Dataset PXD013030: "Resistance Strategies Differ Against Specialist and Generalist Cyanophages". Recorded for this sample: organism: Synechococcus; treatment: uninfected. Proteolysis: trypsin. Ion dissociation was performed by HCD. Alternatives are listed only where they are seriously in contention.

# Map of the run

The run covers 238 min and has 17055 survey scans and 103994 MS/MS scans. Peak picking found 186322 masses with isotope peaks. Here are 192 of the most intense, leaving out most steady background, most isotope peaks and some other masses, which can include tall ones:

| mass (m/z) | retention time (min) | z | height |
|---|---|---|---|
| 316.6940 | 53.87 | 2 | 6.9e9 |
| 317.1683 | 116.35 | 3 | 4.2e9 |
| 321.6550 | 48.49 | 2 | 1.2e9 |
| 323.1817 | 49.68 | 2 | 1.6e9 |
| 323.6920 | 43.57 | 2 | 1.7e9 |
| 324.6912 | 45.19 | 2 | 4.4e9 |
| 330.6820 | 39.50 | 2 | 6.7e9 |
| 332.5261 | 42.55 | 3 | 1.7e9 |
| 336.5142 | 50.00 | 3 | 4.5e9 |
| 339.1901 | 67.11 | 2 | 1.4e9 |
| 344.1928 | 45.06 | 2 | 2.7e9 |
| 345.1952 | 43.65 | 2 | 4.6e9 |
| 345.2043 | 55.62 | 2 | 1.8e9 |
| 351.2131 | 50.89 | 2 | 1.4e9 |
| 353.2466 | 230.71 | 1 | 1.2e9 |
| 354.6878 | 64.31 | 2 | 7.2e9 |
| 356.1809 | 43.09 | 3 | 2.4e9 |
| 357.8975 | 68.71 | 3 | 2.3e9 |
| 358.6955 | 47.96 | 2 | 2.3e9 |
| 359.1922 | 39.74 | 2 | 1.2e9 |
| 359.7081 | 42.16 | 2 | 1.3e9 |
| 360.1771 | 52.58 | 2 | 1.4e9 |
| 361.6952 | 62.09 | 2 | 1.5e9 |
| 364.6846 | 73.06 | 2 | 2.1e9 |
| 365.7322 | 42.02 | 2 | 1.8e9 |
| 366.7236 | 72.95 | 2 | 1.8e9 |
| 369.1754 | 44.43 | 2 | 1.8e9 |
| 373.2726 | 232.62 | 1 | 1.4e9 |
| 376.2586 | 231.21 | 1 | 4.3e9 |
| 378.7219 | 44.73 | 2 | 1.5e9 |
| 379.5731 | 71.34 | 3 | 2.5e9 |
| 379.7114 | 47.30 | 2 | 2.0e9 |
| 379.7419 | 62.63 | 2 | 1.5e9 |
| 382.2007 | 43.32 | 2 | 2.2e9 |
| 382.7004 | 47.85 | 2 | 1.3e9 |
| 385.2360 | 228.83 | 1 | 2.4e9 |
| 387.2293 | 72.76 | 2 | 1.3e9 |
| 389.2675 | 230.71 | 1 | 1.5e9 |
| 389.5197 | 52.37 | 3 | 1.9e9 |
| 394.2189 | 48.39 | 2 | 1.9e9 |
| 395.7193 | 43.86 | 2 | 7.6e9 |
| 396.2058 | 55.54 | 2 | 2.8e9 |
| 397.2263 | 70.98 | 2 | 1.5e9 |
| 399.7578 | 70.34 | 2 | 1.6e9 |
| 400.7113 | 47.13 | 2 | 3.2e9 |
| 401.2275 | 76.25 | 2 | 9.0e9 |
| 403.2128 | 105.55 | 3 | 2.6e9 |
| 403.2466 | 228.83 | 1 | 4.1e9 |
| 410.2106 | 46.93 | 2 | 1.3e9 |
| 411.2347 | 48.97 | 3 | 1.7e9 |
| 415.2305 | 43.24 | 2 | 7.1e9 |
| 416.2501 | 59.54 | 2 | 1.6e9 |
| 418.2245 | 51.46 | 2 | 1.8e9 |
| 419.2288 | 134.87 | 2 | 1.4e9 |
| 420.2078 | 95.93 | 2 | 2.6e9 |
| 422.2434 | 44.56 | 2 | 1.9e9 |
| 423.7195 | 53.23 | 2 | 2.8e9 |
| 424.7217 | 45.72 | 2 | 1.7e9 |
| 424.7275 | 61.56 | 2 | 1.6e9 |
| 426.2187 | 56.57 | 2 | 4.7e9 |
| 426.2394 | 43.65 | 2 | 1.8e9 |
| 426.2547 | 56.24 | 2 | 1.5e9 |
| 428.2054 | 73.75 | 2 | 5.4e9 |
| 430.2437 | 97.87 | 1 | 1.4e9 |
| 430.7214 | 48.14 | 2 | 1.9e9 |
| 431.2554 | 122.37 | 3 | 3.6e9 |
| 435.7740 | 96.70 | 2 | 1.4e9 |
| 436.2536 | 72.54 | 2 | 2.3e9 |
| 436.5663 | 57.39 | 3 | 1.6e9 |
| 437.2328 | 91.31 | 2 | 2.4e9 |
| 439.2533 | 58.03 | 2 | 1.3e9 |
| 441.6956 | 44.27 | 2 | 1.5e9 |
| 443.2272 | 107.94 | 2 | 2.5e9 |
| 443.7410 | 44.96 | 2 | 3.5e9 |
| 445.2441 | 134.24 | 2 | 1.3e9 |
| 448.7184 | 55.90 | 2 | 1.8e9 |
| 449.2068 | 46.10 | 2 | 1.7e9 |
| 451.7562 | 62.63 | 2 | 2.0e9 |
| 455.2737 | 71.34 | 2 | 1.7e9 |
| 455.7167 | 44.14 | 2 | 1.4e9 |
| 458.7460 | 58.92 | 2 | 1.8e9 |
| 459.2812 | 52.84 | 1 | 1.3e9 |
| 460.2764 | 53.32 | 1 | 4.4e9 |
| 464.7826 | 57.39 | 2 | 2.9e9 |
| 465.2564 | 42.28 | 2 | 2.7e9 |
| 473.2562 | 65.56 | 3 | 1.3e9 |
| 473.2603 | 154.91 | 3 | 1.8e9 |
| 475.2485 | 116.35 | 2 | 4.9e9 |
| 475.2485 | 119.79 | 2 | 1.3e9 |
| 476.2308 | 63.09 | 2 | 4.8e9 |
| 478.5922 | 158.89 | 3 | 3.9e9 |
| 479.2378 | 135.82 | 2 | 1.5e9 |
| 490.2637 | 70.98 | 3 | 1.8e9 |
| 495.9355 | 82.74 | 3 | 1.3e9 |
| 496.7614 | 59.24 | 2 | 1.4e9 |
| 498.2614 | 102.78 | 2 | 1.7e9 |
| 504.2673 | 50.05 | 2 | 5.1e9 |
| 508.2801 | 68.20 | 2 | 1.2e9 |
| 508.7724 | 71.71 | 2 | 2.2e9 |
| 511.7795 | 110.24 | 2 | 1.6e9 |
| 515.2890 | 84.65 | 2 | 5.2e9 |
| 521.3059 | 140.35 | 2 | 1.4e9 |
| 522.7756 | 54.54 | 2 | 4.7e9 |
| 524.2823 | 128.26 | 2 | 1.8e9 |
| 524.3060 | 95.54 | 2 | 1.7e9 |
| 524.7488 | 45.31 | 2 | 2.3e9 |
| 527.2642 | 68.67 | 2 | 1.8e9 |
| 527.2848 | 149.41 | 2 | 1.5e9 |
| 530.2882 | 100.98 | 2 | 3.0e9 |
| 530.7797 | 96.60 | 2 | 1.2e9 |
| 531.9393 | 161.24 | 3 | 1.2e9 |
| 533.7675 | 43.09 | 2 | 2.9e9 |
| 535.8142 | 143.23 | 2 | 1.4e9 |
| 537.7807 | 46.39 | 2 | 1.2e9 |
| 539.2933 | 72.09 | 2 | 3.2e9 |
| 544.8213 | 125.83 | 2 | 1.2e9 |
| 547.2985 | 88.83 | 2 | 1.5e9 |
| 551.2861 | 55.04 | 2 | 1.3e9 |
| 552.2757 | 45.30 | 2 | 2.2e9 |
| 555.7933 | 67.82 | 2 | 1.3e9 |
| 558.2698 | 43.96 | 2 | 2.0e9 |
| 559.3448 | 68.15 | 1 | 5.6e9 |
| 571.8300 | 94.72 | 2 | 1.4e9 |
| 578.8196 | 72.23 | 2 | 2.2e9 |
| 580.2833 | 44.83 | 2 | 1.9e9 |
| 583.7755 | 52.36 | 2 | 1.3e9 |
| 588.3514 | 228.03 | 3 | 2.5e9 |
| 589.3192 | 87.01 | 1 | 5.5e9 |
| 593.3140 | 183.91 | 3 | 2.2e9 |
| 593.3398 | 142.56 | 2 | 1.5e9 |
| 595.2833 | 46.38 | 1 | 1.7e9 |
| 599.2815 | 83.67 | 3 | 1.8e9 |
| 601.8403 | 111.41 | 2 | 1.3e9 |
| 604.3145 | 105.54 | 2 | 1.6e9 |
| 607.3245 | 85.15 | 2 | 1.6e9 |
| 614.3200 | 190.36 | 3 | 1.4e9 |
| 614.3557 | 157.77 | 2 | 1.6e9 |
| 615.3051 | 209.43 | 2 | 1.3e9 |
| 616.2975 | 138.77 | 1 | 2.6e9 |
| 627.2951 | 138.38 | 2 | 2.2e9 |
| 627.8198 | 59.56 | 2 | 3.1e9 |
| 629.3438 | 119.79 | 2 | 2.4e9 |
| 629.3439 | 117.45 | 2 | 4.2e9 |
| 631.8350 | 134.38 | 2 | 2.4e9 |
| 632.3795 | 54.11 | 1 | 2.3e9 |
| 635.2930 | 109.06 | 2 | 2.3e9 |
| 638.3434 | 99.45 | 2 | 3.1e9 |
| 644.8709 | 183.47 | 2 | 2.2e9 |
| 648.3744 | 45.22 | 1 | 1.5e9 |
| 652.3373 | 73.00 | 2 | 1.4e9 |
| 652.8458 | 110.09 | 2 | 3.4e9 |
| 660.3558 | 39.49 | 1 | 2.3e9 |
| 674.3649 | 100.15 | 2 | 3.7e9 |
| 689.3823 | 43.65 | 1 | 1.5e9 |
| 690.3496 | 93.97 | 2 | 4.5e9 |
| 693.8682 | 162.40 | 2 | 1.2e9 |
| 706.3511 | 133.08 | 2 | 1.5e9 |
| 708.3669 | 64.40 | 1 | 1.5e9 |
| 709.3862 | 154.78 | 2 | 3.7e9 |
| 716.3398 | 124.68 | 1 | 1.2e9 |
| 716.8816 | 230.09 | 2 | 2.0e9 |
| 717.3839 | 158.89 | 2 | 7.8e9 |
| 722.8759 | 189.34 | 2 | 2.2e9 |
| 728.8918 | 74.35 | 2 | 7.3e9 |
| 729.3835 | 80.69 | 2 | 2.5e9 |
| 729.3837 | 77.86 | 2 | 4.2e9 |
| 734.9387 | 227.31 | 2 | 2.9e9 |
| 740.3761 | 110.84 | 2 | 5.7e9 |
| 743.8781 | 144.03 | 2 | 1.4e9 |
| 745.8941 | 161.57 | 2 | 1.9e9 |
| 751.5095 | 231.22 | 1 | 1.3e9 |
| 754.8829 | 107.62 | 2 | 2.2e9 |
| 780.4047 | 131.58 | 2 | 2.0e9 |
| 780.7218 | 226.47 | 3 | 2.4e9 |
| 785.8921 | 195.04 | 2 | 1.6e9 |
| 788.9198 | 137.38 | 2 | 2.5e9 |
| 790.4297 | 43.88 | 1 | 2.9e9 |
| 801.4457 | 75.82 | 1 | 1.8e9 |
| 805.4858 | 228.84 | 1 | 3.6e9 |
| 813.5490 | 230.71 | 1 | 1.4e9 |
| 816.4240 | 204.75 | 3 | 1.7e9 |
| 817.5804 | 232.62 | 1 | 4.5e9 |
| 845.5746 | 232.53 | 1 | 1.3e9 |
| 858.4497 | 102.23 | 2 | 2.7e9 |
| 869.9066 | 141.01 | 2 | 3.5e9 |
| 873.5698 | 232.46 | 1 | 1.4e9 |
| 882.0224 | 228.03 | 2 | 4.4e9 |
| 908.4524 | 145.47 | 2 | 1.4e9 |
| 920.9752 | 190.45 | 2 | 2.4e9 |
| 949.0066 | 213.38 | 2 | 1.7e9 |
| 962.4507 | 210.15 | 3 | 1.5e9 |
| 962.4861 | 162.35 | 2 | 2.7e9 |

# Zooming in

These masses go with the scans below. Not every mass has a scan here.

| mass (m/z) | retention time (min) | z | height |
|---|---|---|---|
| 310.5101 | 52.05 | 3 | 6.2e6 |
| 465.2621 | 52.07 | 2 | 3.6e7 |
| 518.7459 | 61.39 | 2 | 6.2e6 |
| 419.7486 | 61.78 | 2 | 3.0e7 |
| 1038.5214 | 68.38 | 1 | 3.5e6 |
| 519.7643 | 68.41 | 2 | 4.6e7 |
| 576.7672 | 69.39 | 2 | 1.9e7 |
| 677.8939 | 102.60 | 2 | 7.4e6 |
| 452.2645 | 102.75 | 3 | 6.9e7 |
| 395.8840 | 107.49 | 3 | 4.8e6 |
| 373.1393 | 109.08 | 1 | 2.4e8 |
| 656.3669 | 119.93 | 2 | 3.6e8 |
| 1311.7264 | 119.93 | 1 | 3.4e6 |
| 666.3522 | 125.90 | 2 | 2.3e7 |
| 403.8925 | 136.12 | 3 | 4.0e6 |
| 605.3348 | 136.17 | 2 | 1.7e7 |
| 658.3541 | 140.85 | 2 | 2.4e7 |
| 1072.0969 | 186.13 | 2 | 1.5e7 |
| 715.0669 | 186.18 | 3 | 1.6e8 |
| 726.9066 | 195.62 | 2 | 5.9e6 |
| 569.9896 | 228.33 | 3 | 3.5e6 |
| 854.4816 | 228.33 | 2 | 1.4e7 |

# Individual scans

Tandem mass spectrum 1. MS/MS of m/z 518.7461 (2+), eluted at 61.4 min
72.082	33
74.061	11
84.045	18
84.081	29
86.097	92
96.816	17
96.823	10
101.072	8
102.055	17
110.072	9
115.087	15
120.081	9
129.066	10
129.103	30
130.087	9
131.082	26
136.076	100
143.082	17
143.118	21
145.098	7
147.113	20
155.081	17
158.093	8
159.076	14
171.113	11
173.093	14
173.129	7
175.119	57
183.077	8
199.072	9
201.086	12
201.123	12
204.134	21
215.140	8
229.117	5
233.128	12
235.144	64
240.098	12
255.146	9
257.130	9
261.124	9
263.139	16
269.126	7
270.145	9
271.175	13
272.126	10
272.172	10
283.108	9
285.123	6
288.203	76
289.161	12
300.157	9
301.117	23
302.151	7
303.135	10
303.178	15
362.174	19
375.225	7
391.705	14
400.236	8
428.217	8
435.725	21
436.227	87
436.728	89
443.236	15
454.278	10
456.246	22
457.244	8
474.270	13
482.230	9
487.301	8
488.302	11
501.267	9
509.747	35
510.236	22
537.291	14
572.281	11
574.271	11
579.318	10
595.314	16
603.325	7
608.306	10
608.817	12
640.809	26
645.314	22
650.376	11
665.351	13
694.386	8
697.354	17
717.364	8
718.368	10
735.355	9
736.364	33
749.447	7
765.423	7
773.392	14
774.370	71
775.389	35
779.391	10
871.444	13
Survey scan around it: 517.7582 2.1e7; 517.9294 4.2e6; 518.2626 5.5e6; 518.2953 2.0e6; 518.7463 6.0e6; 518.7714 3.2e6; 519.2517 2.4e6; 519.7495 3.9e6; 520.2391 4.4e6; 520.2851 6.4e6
Assignment: YVEAMGNPR [0.90]
Assignments: imm(Y) at 136.076; a2 at 235.144; y1 at 175.119; precursor-18^2 at 509.747; imm(V) at 72.082; y6 at 645.314; precursor-17^2 at 510.236; imm(E-18) at 84.045; imm(E) at 102.055; b2 at 263.139; y4 at 443.236; y5 at 574.271; y2 at 272.172; internal VEA at 300.157; y2-17 at 255.146; y1-17 at 158.093; internal GNP at 269.126

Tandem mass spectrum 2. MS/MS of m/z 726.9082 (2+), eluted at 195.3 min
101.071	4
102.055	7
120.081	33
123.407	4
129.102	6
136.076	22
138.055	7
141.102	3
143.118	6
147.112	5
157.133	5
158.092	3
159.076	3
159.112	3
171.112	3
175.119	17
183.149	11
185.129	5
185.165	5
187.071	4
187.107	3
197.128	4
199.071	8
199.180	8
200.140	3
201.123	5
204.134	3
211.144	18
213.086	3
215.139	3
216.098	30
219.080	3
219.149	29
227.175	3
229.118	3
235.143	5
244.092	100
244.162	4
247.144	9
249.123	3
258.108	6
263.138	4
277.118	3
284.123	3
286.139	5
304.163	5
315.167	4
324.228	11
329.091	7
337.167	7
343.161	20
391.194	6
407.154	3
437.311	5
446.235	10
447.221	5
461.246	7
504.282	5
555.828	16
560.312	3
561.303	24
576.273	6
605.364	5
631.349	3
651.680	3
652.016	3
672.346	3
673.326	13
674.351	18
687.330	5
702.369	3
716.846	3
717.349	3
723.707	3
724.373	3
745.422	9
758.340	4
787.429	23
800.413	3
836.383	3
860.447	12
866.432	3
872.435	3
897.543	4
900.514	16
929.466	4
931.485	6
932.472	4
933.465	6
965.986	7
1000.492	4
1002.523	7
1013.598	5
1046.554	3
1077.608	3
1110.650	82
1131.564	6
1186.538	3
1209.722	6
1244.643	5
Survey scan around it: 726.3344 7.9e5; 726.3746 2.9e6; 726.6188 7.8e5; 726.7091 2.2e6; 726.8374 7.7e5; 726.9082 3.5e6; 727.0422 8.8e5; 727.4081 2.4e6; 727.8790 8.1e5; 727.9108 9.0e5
Assignment: (cam)-GEVPLILIDAAER [0.65]; GE(cam)VPLILIDAAER [0.10]
Localization is not certain.
Assignments (best match): b2 at 244.092; y10 at 1110.650; a2 at 216.098; y7 at 787.429; b3 at 343.161; y6 at 674.351; internal PL at 211.144; y1 at 175.119; y8 at 900.514; y10^2 at 555.828; internal PLI at 324.228; internal PL-28 at 183.149; y4 at 446.235; internal LI-28 at 199.180; imm(E) at 102.055; y11 at 1209.722; internal DAA at 258.108; internal EV-28 at 201.123; y9 at 1013.598; y2 at 304.163; internal PLIL at 437.311; y11^2 at 605.364; a3 at 315.167; internal VP at 197.128; internal DA at 187.071; y1-17 at 158.092; internal DA-28 at 159.076; internal EV at 229.118; internal LI at 227.175

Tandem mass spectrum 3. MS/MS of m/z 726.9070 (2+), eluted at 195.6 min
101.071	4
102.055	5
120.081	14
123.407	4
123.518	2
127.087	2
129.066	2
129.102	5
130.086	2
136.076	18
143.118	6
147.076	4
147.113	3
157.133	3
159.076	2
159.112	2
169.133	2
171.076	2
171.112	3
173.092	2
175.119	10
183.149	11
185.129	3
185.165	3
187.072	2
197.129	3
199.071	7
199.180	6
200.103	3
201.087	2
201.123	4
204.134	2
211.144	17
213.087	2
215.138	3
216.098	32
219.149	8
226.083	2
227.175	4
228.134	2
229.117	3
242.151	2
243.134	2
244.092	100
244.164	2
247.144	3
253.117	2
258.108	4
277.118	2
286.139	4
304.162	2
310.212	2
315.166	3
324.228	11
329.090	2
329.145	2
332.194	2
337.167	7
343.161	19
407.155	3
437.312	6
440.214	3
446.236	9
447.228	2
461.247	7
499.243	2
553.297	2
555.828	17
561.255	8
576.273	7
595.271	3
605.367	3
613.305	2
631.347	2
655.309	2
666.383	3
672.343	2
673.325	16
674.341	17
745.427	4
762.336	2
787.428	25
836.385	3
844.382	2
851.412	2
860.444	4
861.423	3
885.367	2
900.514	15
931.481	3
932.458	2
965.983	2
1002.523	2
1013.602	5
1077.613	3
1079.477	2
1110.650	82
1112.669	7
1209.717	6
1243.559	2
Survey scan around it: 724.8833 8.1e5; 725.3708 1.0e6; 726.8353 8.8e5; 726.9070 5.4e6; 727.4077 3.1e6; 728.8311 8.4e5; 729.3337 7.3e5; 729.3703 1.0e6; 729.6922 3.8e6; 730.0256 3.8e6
Assignment: (cam)-GEVPLILIDAAER [0.65]; GE(cam)VPLILIDAAER [0.10]
Localization is not certain.
Assignments (best match): b2 at 244.092; y10 at 1110.650; a2 at 216.098; y7 at 787.428; b3 at 343.161; internal PL at 211.144; y6 at 674.341; y10^2 at 555.828; y8 at 900.514; internal PLI at 324.228; internal PL-28 at 183.149; y1 at 175.119; y4 at 446.236; y5 at 561.255; y11 at 1209.717; internal LI-28 at 199.180; internal PLIL at 437.312; imm(E) at 102.055; y9 at 1013.602; internal EV-28 at 201.123; internal DAA at 258.108; internal LI at 227.175; a3 at 315.166; y11^2 at 605.367; internal EV at 229.117; internal VP at 197.129; b6 at 666.383; b4 at 440.214; b5 at 553.297; b2-18 at 226.083; internal DA at 187.072; internal VP-28 at 169.133; internal AE at 201.087; y2 at 304.162; internal DA-28 at 159.076; internal AE-28 at 173.092; internal VPL at 310.212

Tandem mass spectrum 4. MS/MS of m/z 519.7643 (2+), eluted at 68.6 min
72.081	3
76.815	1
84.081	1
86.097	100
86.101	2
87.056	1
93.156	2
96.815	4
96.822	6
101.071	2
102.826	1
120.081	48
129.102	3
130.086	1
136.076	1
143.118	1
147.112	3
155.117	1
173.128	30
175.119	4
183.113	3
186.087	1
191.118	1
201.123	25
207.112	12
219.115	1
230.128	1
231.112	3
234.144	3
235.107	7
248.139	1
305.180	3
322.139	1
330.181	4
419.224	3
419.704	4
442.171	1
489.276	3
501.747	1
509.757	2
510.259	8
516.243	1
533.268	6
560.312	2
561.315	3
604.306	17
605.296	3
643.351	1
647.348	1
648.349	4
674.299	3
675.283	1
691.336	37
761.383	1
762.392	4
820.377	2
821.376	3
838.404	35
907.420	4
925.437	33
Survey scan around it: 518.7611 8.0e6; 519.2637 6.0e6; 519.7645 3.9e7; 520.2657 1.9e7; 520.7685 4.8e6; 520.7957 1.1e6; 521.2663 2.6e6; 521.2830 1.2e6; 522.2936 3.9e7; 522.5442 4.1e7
Assignment: ISFSANNASK [0.99]
Assignments: imm(L/I) at 86.097; imm(F) at 120.081; y7 at 691.336; y8 at 838.404; y9 at 925.437; a2 at 173.128; b2 at 201.123; y6 at 604.306; internal SF-28 at 207.112; internal SF at 235.107; y5 at 533.268; y9-18 at 907.420; b3-18 at 330.181; y8^2 at 419.704; y1 at 147.112; y1-18 at 129.102; y8-17 at 821.376; y2 at 234.144; b2-18 at 183.113; y3 at 305.180; y4 at 419.224; imm(K-17) at 84.081; internal SFS at 322.139; internal AN at 186.087; imm(N) at 87.056; y1-17 at 130.086; y5-17 at 516.243

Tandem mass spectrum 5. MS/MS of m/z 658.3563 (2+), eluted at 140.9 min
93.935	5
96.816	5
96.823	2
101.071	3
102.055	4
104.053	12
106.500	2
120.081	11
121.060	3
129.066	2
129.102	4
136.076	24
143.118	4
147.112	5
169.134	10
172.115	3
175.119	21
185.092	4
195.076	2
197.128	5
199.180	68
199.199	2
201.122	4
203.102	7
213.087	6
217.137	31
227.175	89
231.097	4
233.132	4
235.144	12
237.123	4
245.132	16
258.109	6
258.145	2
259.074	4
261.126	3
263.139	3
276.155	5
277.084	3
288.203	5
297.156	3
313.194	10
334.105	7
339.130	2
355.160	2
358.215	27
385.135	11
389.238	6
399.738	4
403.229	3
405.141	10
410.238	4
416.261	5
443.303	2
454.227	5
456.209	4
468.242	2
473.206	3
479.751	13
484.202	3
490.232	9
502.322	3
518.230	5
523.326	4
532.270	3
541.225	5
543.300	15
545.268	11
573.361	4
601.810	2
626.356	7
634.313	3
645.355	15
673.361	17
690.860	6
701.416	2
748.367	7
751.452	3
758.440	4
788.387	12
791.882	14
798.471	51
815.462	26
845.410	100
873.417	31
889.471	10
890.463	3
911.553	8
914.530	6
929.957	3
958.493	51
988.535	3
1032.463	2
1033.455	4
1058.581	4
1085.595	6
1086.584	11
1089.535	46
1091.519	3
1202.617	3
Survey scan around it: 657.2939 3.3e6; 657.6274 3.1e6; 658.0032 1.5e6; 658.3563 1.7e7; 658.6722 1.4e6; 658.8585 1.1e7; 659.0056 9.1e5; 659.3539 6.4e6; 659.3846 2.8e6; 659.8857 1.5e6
Assignment: LLMLGDQEQIR [0.99]
Assignments: y7 at 845.410; b2 at 227.175; a2 at 199.180; y8 at 958.493; y9 at 1089.535; internal LM-28 at 217.137; b3 at 358.215; y1 at 175.119; y5 at 673.361; internal LM at 245.132; y8^2 at 479.751; y6 at 788.387; imm(M) at 104.053; y9^2 at 545.268; internal QE at 258.109; y2 at 288.203; y3 at 416.261; imm(E) at 102.055; y10 at 1202.617; imm(Q) at 101.071; y10^2 at 601.810

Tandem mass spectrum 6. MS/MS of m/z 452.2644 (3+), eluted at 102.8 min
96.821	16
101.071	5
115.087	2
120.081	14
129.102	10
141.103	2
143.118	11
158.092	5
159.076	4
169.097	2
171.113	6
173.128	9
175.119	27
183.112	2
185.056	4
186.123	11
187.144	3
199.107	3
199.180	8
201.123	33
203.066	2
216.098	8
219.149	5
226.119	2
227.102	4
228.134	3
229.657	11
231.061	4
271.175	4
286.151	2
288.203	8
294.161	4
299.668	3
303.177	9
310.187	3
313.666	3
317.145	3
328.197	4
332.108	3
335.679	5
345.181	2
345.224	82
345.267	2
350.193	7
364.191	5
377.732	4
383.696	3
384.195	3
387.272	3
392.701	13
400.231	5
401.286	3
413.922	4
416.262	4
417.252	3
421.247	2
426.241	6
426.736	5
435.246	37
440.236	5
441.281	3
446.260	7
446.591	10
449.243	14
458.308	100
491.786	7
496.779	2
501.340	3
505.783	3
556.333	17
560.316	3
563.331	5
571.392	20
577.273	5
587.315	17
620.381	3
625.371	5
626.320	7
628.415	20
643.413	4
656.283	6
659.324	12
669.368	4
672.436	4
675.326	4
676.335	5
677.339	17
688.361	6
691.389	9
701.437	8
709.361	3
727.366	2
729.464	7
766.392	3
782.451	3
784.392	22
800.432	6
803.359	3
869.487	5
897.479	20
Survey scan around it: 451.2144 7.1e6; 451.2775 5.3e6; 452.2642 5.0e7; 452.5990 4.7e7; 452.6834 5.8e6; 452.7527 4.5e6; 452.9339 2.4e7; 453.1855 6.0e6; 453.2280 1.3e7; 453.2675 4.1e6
Assignment: DKRPETGLLGLR [0.99]
Assignments: y4 at 458.308; y3 at 345.224; y1 at 175.119; b7 at 784.392; b8 at 897.479; y6 at 628.415; y5 at 571.392; y10^2 at 556.333; b8^2 at 449.243; b7^2 at 392.701; y4^2 at 229.657; internal GL-28 at 143.118; precursor-17^3 at 446.591; y2 at 288.203; precursor-18^3 at 446.260; y7 at 729.464; b5 at 626.320; internal GL at 171.113; a8 at 869.487; b8-18^2 at 440.236; b6^2 at 364.191; b3 at 400.231; y1-17 at 158.092; y3-17 at 328.197; b2-17 at 227.102; y11^3 at 413.922; internal TG at 159.076; y2-17 at 271.175; y11^2 at 620.381; b9^2 at 505.783; y4-17 at 441.281; b5^2 at 313.666; b7-18^2 at 383.696; b6-18 at 709.361; b6 at 727.366; b9-18^2 at 496.779; b2-18 at 226.119; y8-17^2 at 421.247

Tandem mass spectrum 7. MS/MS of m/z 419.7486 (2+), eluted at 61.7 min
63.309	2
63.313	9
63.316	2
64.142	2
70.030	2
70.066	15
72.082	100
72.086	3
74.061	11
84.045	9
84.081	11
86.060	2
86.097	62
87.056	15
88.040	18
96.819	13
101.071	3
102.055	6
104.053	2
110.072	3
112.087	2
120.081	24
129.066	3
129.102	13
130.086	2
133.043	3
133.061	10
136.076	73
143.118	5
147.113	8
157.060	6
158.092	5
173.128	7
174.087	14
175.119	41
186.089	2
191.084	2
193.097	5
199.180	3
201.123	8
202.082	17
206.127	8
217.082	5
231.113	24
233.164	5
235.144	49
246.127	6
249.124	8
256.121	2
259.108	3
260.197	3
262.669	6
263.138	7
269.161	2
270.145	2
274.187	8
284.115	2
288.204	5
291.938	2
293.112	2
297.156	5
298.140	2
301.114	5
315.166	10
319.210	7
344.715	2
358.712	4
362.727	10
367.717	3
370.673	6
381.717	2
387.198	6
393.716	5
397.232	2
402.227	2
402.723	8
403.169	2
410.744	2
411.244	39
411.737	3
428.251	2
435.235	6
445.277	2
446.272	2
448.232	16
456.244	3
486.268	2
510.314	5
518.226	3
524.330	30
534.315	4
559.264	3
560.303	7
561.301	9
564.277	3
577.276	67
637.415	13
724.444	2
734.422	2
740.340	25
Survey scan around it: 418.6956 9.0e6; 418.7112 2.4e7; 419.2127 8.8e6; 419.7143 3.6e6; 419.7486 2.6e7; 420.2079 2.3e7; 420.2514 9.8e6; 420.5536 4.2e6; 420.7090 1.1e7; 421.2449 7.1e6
Assignment: NSLLHVR [0.99]
Assignments: imm(V) at 72.082; imm(L/I) at 86.097; y1 at 175.119; y3 at 411.244; y4 at 524.330; b2 at 202.082; a1 at 87.056; a2 at 174.087; y5 at 637.415; b3 at 315.166; y6^2 at 362.727; y2 at 274.187; y5^2 at 319.210; y4^2 at 262.669; b3-18 at 297.156; y1-17 at 158.092; imm(H) at 110.072; y6 at 724.444; precursor-18^2 at 410.744; imm(R-17) at 112.087; b4 at 428.251; b3-17 at 298.140

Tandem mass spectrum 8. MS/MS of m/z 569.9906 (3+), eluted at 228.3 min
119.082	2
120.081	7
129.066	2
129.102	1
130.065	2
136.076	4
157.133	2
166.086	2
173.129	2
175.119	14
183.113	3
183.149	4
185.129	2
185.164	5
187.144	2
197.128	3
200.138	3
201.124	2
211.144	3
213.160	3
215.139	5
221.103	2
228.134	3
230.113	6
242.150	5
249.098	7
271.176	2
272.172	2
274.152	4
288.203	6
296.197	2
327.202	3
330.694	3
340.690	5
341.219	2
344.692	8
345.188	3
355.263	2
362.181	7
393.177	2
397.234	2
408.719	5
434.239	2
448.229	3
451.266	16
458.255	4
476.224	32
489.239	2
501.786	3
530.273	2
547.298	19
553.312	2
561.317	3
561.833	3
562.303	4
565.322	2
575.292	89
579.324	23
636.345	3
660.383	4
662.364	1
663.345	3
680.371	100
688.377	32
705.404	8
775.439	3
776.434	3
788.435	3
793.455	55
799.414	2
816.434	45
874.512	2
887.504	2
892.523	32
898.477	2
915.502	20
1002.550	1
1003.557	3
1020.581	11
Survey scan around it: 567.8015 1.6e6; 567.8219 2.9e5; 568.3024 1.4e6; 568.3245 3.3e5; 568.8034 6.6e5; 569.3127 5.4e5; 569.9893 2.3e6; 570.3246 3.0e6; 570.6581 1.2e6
Assignment: (pyro)-QHLNVLQVITQYLR [0.99]
Assignments: y5 at 680.371; b5 at 575.292; y6 at 793.455; b7 at 816.434; y7 at 892.523; b4 at 476.224; b6 at 688.377; y4 at 579.324; b8 at 915.502; a5 at 547.298; y3 at 451.266; y1 at 175.119; y8 at 1020.581; b6^2 at 344.692; b2 at 249.098; b3 at 362.181; internal TQ at 230.113; y2 at 288.203; internal VL-28 at 185.164; internal IT at 215.139; b7^2 at 408.719; internal LQ at 242.150; y5^2 at 340.690; a6 at 660.383; b8^2 at 458.255; imm(Y) at 136.076; y5-17 at 663.345; a4 at 448.229; internal LN-28 at 200.138; y6-17 at 776.434; internal IT-18 at 197.128; y8-17 at 1003.557; y8-18^2 at 501.786; internal VL at 213.160; internal LNV at 327.202; y6-18 at 775.439; internal LN at 228.134; y4-18 at 561.317; a7 at 788.435; y3-17 at 434.239; internal IT-28 at 187.144; y2-17 at 271.176; b7-17 at 799.414; internal TQY at 393.177; a2 at 221.103; b8-17 at 898.477; y6^2 at 397.234; y7-18 at 874.512; b10^2 at 565.322; internal VLQ at 341.219; a8 at 887.504; y5-18 at 662.364

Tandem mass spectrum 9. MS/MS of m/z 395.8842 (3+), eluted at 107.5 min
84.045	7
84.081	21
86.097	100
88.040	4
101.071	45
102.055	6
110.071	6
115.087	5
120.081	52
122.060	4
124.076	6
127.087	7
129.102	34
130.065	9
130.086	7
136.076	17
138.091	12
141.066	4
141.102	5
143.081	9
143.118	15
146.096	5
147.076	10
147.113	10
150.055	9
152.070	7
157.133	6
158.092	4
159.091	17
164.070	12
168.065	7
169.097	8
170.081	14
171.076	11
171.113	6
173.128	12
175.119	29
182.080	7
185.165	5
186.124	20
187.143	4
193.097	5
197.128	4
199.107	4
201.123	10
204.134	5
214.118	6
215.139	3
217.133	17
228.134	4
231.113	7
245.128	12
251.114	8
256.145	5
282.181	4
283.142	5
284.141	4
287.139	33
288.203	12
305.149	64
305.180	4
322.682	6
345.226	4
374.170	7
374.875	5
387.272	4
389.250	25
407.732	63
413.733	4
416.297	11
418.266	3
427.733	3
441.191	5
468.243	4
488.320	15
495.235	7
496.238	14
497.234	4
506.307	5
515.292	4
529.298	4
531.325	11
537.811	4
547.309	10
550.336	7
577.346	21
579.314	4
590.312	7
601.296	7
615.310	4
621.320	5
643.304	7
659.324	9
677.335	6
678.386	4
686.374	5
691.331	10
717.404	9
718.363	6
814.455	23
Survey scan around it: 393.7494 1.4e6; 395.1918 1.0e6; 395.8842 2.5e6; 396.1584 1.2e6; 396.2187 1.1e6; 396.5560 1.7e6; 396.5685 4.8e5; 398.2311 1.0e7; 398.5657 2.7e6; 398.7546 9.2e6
Assignment: (cam)-ASGVPWDLRK [0.60]
Assignments: imm(L/I) at 86.097; y6^2 at 407.732; a1 at 101.071; y1-18 at 129.102; y6 at 814.455; imm(K-17) at 84.081; imm(W) at 159.091; y4 at 531.325; y3 at 416.297; y1 at 147.113; y5 at 717.404; y1-17 at 130.086; imm(D) at 88.040; y7^3 at 305.180; y9^2 at 529.298

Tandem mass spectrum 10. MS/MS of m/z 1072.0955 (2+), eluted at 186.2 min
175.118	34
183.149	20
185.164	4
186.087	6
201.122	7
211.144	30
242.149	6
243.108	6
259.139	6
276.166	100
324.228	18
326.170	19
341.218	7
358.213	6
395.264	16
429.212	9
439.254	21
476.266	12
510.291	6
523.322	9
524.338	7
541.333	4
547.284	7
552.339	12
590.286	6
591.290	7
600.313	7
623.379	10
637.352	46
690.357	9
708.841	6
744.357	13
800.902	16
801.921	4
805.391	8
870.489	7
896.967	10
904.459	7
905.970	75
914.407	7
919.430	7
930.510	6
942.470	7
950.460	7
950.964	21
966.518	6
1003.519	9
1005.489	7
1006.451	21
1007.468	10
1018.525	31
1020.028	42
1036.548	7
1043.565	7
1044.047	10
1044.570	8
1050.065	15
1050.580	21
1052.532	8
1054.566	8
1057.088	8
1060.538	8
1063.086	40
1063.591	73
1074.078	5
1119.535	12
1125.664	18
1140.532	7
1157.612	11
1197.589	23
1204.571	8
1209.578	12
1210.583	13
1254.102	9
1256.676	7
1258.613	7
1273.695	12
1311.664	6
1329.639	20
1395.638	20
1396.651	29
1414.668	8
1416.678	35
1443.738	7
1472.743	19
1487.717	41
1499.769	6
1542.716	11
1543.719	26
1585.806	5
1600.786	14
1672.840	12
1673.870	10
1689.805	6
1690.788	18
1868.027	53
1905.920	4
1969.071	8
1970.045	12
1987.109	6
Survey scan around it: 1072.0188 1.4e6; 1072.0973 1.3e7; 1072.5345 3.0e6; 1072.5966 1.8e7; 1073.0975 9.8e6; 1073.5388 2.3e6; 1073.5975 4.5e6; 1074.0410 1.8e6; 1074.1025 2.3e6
Assignment: VLAGLSISEVRPINFAAETR [0.90]
Assignments: y2 at 276.166; precursor-17^2 at 1063.591; b18 at 1868.027; y11^2 at 637.352; precursor-18^2 at 1063.086; y1 at 175.118; y9 at 1018.525; y13-17 at 1472.743; b11 at 1125.664; y15-17 at 1672.840; y11 at 1273.695; y10-17 at 1157.612; b6-18 at 523.322; b19 at 1969.071; b4 at 341.218; b9 at 870.489; y8-17 at 904.459; y11-17 at 1256.676; y5 at 547.284; y17^2 at 930.510; y2-17 at 259.139; internal LAG at 242.149; b6 at 541.333; a2 at 185.164; y14^2 at 801.921

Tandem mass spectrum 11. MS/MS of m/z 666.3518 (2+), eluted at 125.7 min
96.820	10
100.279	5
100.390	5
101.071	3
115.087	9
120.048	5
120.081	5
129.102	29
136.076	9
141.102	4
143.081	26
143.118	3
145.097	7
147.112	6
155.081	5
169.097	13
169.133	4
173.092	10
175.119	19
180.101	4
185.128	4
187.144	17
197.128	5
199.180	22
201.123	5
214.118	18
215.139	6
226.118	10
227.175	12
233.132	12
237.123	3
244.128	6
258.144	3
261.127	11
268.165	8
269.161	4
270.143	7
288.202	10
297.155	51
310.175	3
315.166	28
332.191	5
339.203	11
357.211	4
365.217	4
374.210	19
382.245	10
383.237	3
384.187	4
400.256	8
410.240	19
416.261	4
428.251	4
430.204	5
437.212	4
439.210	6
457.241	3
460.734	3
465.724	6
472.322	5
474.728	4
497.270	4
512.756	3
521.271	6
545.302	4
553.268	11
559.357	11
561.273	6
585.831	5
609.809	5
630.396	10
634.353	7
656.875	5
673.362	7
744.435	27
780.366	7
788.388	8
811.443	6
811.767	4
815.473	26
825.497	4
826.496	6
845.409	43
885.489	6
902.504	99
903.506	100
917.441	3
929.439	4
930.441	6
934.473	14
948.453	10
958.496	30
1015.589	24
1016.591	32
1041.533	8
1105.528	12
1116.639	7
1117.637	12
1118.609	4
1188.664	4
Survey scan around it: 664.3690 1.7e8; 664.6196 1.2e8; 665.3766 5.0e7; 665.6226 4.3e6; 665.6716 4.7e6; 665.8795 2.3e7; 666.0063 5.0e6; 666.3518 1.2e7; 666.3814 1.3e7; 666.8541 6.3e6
Relative to scan 5, this peptide measures about 15.99 Da heavier. Recurring here: that scan's b2, y1, y2, y3, y5, y6, y7 and y8. Moved by the same mass, divided by the ion's charge: scan 5's b3 to 374.210, y9 to 1105.528, y9^2 to 553.268, y10^2 to 609.809.
Assignment: LLM(ox)LGDQEQIR [0.99]
Assignments: y7 at 845.409; y8 at 958.496; a2 at 199.180; y1 at 175.119; b3 at 374.210; b2 at 227.175; y9 at 1105.528; y9^2 at 553.268; y2 at 288.202; y6 at 788.388; y9-64 at 1041.533; y5 at 673.362; precursor-64^2 at 634.353; y9-64^2 at 521.271; y10^2 at 609.809; y3 at 416.261; y4 at 545.302; imm(Q) at 101.071
Probably mixed in: AAATISANASAIIR, 2+, precursor 665.38. Ions: b2 at 143.081; b3 at 214.118; b4 at 315.166; b5 at 428.251; y4 at 472.322; y5 at 559.357; y6 at 630.396; y7 at 744.435; y8 at 815.473; y9 at 902.504; y10 at 1015.589; y11 at 1116.639

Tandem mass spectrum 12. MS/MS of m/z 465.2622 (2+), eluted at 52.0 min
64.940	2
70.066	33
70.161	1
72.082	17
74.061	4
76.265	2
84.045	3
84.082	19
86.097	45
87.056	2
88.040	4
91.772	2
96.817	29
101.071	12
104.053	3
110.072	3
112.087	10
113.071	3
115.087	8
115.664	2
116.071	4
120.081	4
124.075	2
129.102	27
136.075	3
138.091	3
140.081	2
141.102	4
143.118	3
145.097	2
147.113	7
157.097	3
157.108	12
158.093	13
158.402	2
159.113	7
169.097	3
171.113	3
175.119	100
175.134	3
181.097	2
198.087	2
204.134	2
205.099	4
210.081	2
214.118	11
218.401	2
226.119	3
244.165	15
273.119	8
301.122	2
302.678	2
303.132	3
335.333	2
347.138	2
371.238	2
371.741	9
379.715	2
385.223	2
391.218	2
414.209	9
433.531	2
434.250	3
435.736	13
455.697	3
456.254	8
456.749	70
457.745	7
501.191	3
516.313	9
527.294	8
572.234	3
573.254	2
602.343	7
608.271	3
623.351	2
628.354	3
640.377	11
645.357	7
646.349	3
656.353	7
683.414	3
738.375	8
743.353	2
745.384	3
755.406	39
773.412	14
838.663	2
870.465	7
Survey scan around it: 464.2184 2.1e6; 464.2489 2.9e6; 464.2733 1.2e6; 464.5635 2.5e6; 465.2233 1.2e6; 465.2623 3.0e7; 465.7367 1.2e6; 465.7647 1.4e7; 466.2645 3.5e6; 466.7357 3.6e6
Assignment: RQELLDR [0.99]
Assignments: y1 at 175.119; precursor-17^2 at 456.749; imm(L/I) at 86.097; b6 at 755.406; y6 at 773.412; y1-17 at 158.093; y1-18 at 157.108; imm(Q) at 101.071; b5 at 640.377; imm(R-17) at 112.087; b3 at 414.209; y4 at 516.313; y2-17 at 273.119; b4 at 527.294; precursor-18^2 at 456.254; b6-17 at 738.375; y5 at 645.357; imm(D) at 88.040; imm(E-18) at 84.045; y3-18 at 385.223; b5-17 at 623.351

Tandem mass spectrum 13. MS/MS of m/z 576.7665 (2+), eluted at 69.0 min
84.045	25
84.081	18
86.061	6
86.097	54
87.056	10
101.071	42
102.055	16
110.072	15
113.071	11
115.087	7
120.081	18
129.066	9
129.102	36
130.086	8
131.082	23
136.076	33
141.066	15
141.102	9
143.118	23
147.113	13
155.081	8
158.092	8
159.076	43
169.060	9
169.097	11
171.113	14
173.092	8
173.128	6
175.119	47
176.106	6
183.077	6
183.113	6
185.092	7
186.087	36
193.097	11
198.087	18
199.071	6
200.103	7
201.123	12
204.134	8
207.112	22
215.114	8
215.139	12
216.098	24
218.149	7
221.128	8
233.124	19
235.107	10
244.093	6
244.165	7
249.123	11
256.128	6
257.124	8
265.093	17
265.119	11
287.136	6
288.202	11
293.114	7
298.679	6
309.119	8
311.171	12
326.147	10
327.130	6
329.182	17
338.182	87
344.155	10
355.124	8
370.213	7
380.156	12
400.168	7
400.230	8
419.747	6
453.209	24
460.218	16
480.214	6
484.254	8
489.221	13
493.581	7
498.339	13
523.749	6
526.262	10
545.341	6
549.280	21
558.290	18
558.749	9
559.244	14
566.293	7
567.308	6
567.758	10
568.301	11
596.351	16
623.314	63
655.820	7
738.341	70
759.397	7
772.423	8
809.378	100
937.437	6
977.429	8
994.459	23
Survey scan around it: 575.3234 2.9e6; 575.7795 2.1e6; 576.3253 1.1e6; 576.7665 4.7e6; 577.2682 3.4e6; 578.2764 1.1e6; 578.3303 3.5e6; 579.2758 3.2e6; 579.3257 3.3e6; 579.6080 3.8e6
Assignment: GTGQADGLDYR [0.99]
Assignments: y7 at 809.378; y2 at 338.182; y6 at 738.341; y5 at 623.314; imm(L/I) at 86.097; y1 at 175.119; b2 at 159.076; imm(Q) at 101.071; internal GQ at 186.087; imm(Y) at 136.076; imm(Q-17) at 84.045; b3 at 216.098; y3 at 453.209; y9 at 994.459; a2 at 131.082; internal GL-28 at 143.118; b3-18 at 198.087; y8-18^2 at 460.218; b2-18 at 141.066; internal GL at 171.113; y9-17^2 at 489.221; b4 at 344.155; precursor-18^2 at 567.758; b4-18 at 326.147; internal GQA at 257.124; y9-17 at 977.429; y1-17 at 158.092; y4 at 566.293; internal QA at 200.103; internal TGQ at 287.136; internal ADG at 244.093; b4-17 at 327.130; y8 at 937.437

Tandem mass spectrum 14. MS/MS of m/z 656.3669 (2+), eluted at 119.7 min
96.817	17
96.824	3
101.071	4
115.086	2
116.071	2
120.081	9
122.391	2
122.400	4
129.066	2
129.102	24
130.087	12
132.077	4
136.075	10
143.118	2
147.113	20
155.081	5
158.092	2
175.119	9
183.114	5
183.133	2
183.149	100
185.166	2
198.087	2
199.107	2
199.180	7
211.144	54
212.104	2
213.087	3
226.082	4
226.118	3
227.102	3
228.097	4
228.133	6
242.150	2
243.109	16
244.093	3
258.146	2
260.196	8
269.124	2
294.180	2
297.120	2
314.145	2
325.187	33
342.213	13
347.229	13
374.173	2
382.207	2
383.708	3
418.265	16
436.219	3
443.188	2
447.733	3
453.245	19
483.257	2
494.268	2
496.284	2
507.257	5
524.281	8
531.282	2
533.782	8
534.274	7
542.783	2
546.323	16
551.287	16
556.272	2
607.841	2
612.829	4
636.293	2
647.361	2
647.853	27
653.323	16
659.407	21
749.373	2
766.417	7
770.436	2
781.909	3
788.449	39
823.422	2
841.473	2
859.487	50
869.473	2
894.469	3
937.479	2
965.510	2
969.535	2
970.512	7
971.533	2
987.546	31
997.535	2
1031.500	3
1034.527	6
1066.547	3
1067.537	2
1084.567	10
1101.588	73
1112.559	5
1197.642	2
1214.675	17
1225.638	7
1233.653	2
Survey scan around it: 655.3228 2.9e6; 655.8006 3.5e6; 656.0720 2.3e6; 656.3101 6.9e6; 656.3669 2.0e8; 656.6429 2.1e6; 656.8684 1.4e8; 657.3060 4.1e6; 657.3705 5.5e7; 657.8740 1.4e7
Assignment: PLNQAEIQASIK [0.99]
Assignments: a2 at 183.149; y10 at 1101.588; b2 at 211.144; y8 at 859.487; y7 at 788.449; b3 at 325.187; y9 at 987.546; precursor-17^2 at 647.853; y1-18 at 129.102; y6 at 659.407; y1 at 147.113; b4 at 453.245; y11 at 1214.675; y4 at 418.265; y5 at 546.323; b6 at 653.323; internal NQ at 243.109; y3 at 347.229; y1-17 at 130.087; y10-17 at 1084.567; b5 at 524.281; y2 at 260.196; y9-17 at 970.512; b10-18 at 1034.527; internal LN at 228.133; b5-17 at 507.257; imm(Q) at 101.071; b4-17 at 436.219; b8 at 894.469; internal NQAE at 443.188; internal NQA at 314.145; a5 at 496.284; y9-18 at 969.535; y7-18 at 770.436; b6-17 at 636.293; y11-17 at 1197.642; y8-18 at 841.473; b9 at 965.510; y10-17^2 at 542.783; precursor-18^2 at 647.361; y11^2 at 607.841; internal IQ at 242.150

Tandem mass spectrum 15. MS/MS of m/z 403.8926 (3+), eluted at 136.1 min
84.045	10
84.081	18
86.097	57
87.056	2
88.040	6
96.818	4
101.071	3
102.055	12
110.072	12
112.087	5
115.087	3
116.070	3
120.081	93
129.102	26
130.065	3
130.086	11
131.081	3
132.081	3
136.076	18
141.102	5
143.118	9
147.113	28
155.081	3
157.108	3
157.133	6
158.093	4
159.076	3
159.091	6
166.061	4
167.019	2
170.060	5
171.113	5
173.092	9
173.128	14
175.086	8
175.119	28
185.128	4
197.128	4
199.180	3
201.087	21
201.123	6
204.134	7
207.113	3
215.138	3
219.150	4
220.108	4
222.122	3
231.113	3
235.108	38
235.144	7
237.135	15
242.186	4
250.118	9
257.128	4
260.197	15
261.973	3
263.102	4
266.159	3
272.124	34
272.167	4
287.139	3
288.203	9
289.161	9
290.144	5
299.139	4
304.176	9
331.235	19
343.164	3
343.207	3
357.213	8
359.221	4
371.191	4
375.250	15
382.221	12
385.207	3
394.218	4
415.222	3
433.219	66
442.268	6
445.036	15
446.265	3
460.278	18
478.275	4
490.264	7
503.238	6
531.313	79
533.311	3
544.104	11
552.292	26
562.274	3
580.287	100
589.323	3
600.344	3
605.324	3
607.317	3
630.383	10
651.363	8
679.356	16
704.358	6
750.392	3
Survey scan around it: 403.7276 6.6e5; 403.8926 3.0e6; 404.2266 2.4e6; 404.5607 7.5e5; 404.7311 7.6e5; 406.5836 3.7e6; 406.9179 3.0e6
Assignment: RFEFVAEAIK [0.99]
Assignments: b4 at 580.287; imm(F) at 120.081; y5 at 531.313; b3 at 433.219; imm(L/I) at 86.097; internal AEA at 272.124; y1 at 147.113; y1-18 at 129.102; a4 at 552.292; internal AE at 201.087; y3 at 331.235; imm(K-17) at 84.081; y4 at 460.278; b5 at 679.356; y2 at 260.197; imm(E) at 102.055; y1-17 at 130.086; y6 at 630.383; imm(E-18) at 84.045; b2 at 304.176; internal VA-28 at 143.118; internal AE-28 at 173.092; a5 at 651.363; y4-18 at 442.268; internal AI-28 at 157.133; imm(R-17) at 112.087; internal VA at 171.113; y2-18 at 242.186; internal VAEA at 371.191; internal AI at 185.128; y5^2 at 266.159; b6 at 750.392; b4-18 at 562.274; internal AEAI at 385.207

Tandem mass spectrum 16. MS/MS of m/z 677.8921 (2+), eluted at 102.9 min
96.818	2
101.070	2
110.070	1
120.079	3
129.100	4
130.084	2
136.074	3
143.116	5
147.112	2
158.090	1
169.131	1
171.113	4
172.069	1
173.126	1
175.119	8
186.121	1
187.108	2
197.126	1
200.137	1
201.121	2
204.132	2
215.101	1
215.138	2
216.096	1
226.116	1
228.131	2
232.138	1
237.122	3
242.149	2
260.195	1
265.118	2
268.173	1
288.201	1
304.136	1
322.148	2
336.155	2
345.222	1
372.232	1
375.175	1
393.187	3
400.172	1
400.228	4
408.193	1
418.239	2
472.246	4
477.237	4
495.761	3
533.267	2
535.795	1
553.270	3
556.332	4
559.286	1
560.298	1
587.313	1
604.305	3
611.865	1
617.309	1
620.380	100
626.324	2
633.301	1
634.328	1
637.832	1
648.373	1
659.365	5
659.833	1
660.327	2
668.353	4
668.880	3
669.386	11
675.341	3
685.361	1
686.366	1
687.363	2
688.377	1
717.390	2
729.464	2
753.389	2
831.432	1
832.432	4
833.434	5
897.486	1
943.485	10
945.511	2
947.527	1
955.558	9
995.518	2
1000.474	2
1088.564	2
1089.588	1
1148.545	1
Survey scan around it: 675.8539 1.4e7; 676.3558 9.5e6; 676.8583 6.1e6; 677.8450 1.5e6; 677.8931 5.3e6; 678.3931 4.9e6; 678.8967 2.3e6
Same neutral mass as scan 6, at another charge and at about the same time. Shared peaks include scan 6's b5, b8, y1, y2, y3, y7, y10^2 and y11^2.
Assignment: DKRPETGLLGLR [0.99]
Assignments: y11^2 at 620.380; precursor-17^2 at 669.386; y9 at 955.558; y1 at 175.119; b3 at 400.228; internal GL at 171.113; y10^2 at 556.332; precursor-18^2 at 668.880; y7 at 729.464; b5 at 626.324; y3 at 345.222; y11-17^2 at 611.865; y2 at 288.201; b2-18 at 226.116; b8 at 897.486; y1-17 at 158.090; a3 at 372.232

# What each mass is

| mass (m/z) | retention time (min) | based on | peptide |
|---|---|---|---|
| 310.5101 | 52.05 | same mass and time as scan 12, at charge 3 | RQELLDR |
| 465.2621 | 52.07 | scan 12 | RQELLDR |
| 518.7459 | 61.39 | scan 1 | YVEAMGNPR |
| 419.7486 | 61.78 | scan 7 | NSLLHVR |
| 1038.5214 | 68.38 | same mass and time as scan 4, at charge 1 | ISFSANNASK |
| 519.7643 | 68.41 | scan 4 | ISFSANNASK |
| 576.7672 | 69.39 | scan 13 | GTGQADGLDYR |
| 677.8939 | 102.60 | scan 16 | DKRPETGLLGLR |
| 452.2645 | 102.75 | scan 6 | DKRPETGLLGLR |
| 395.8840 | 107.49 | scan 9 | (cam)-ASGVPWDLRK (uncertain) |
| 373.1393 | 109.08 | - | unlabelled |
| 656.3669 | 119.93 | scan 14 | PLNQAEIQASIK |
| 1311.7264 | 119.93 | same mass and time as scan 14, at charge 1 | PLNQAEIQASIK |
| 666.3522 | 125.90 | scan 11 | LLM(ox)LGDQEQIR |
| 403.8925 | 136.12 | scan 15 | RFEFVAEAIK |
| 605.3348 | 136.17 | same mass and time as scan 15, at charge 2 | RFEFVAEAIK |
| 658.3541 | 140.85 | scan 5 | LLMLGDQEQIR |
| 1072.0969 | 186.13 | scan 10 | VLAGLSISEVRPINFAAETR |
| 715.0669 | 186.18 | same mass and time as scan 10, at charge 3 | VLAGLSISEVRPINFAAETR |
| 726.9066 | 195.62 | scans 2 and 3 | (cam)-GEVPLILIDAAER (uncertain) |
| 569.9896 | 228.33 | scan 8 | (pyro)-QHLNVLQVITQYLR |
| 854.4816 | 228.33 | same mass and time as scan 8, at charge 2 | (pyro)-QHLNVLQVITQYLR |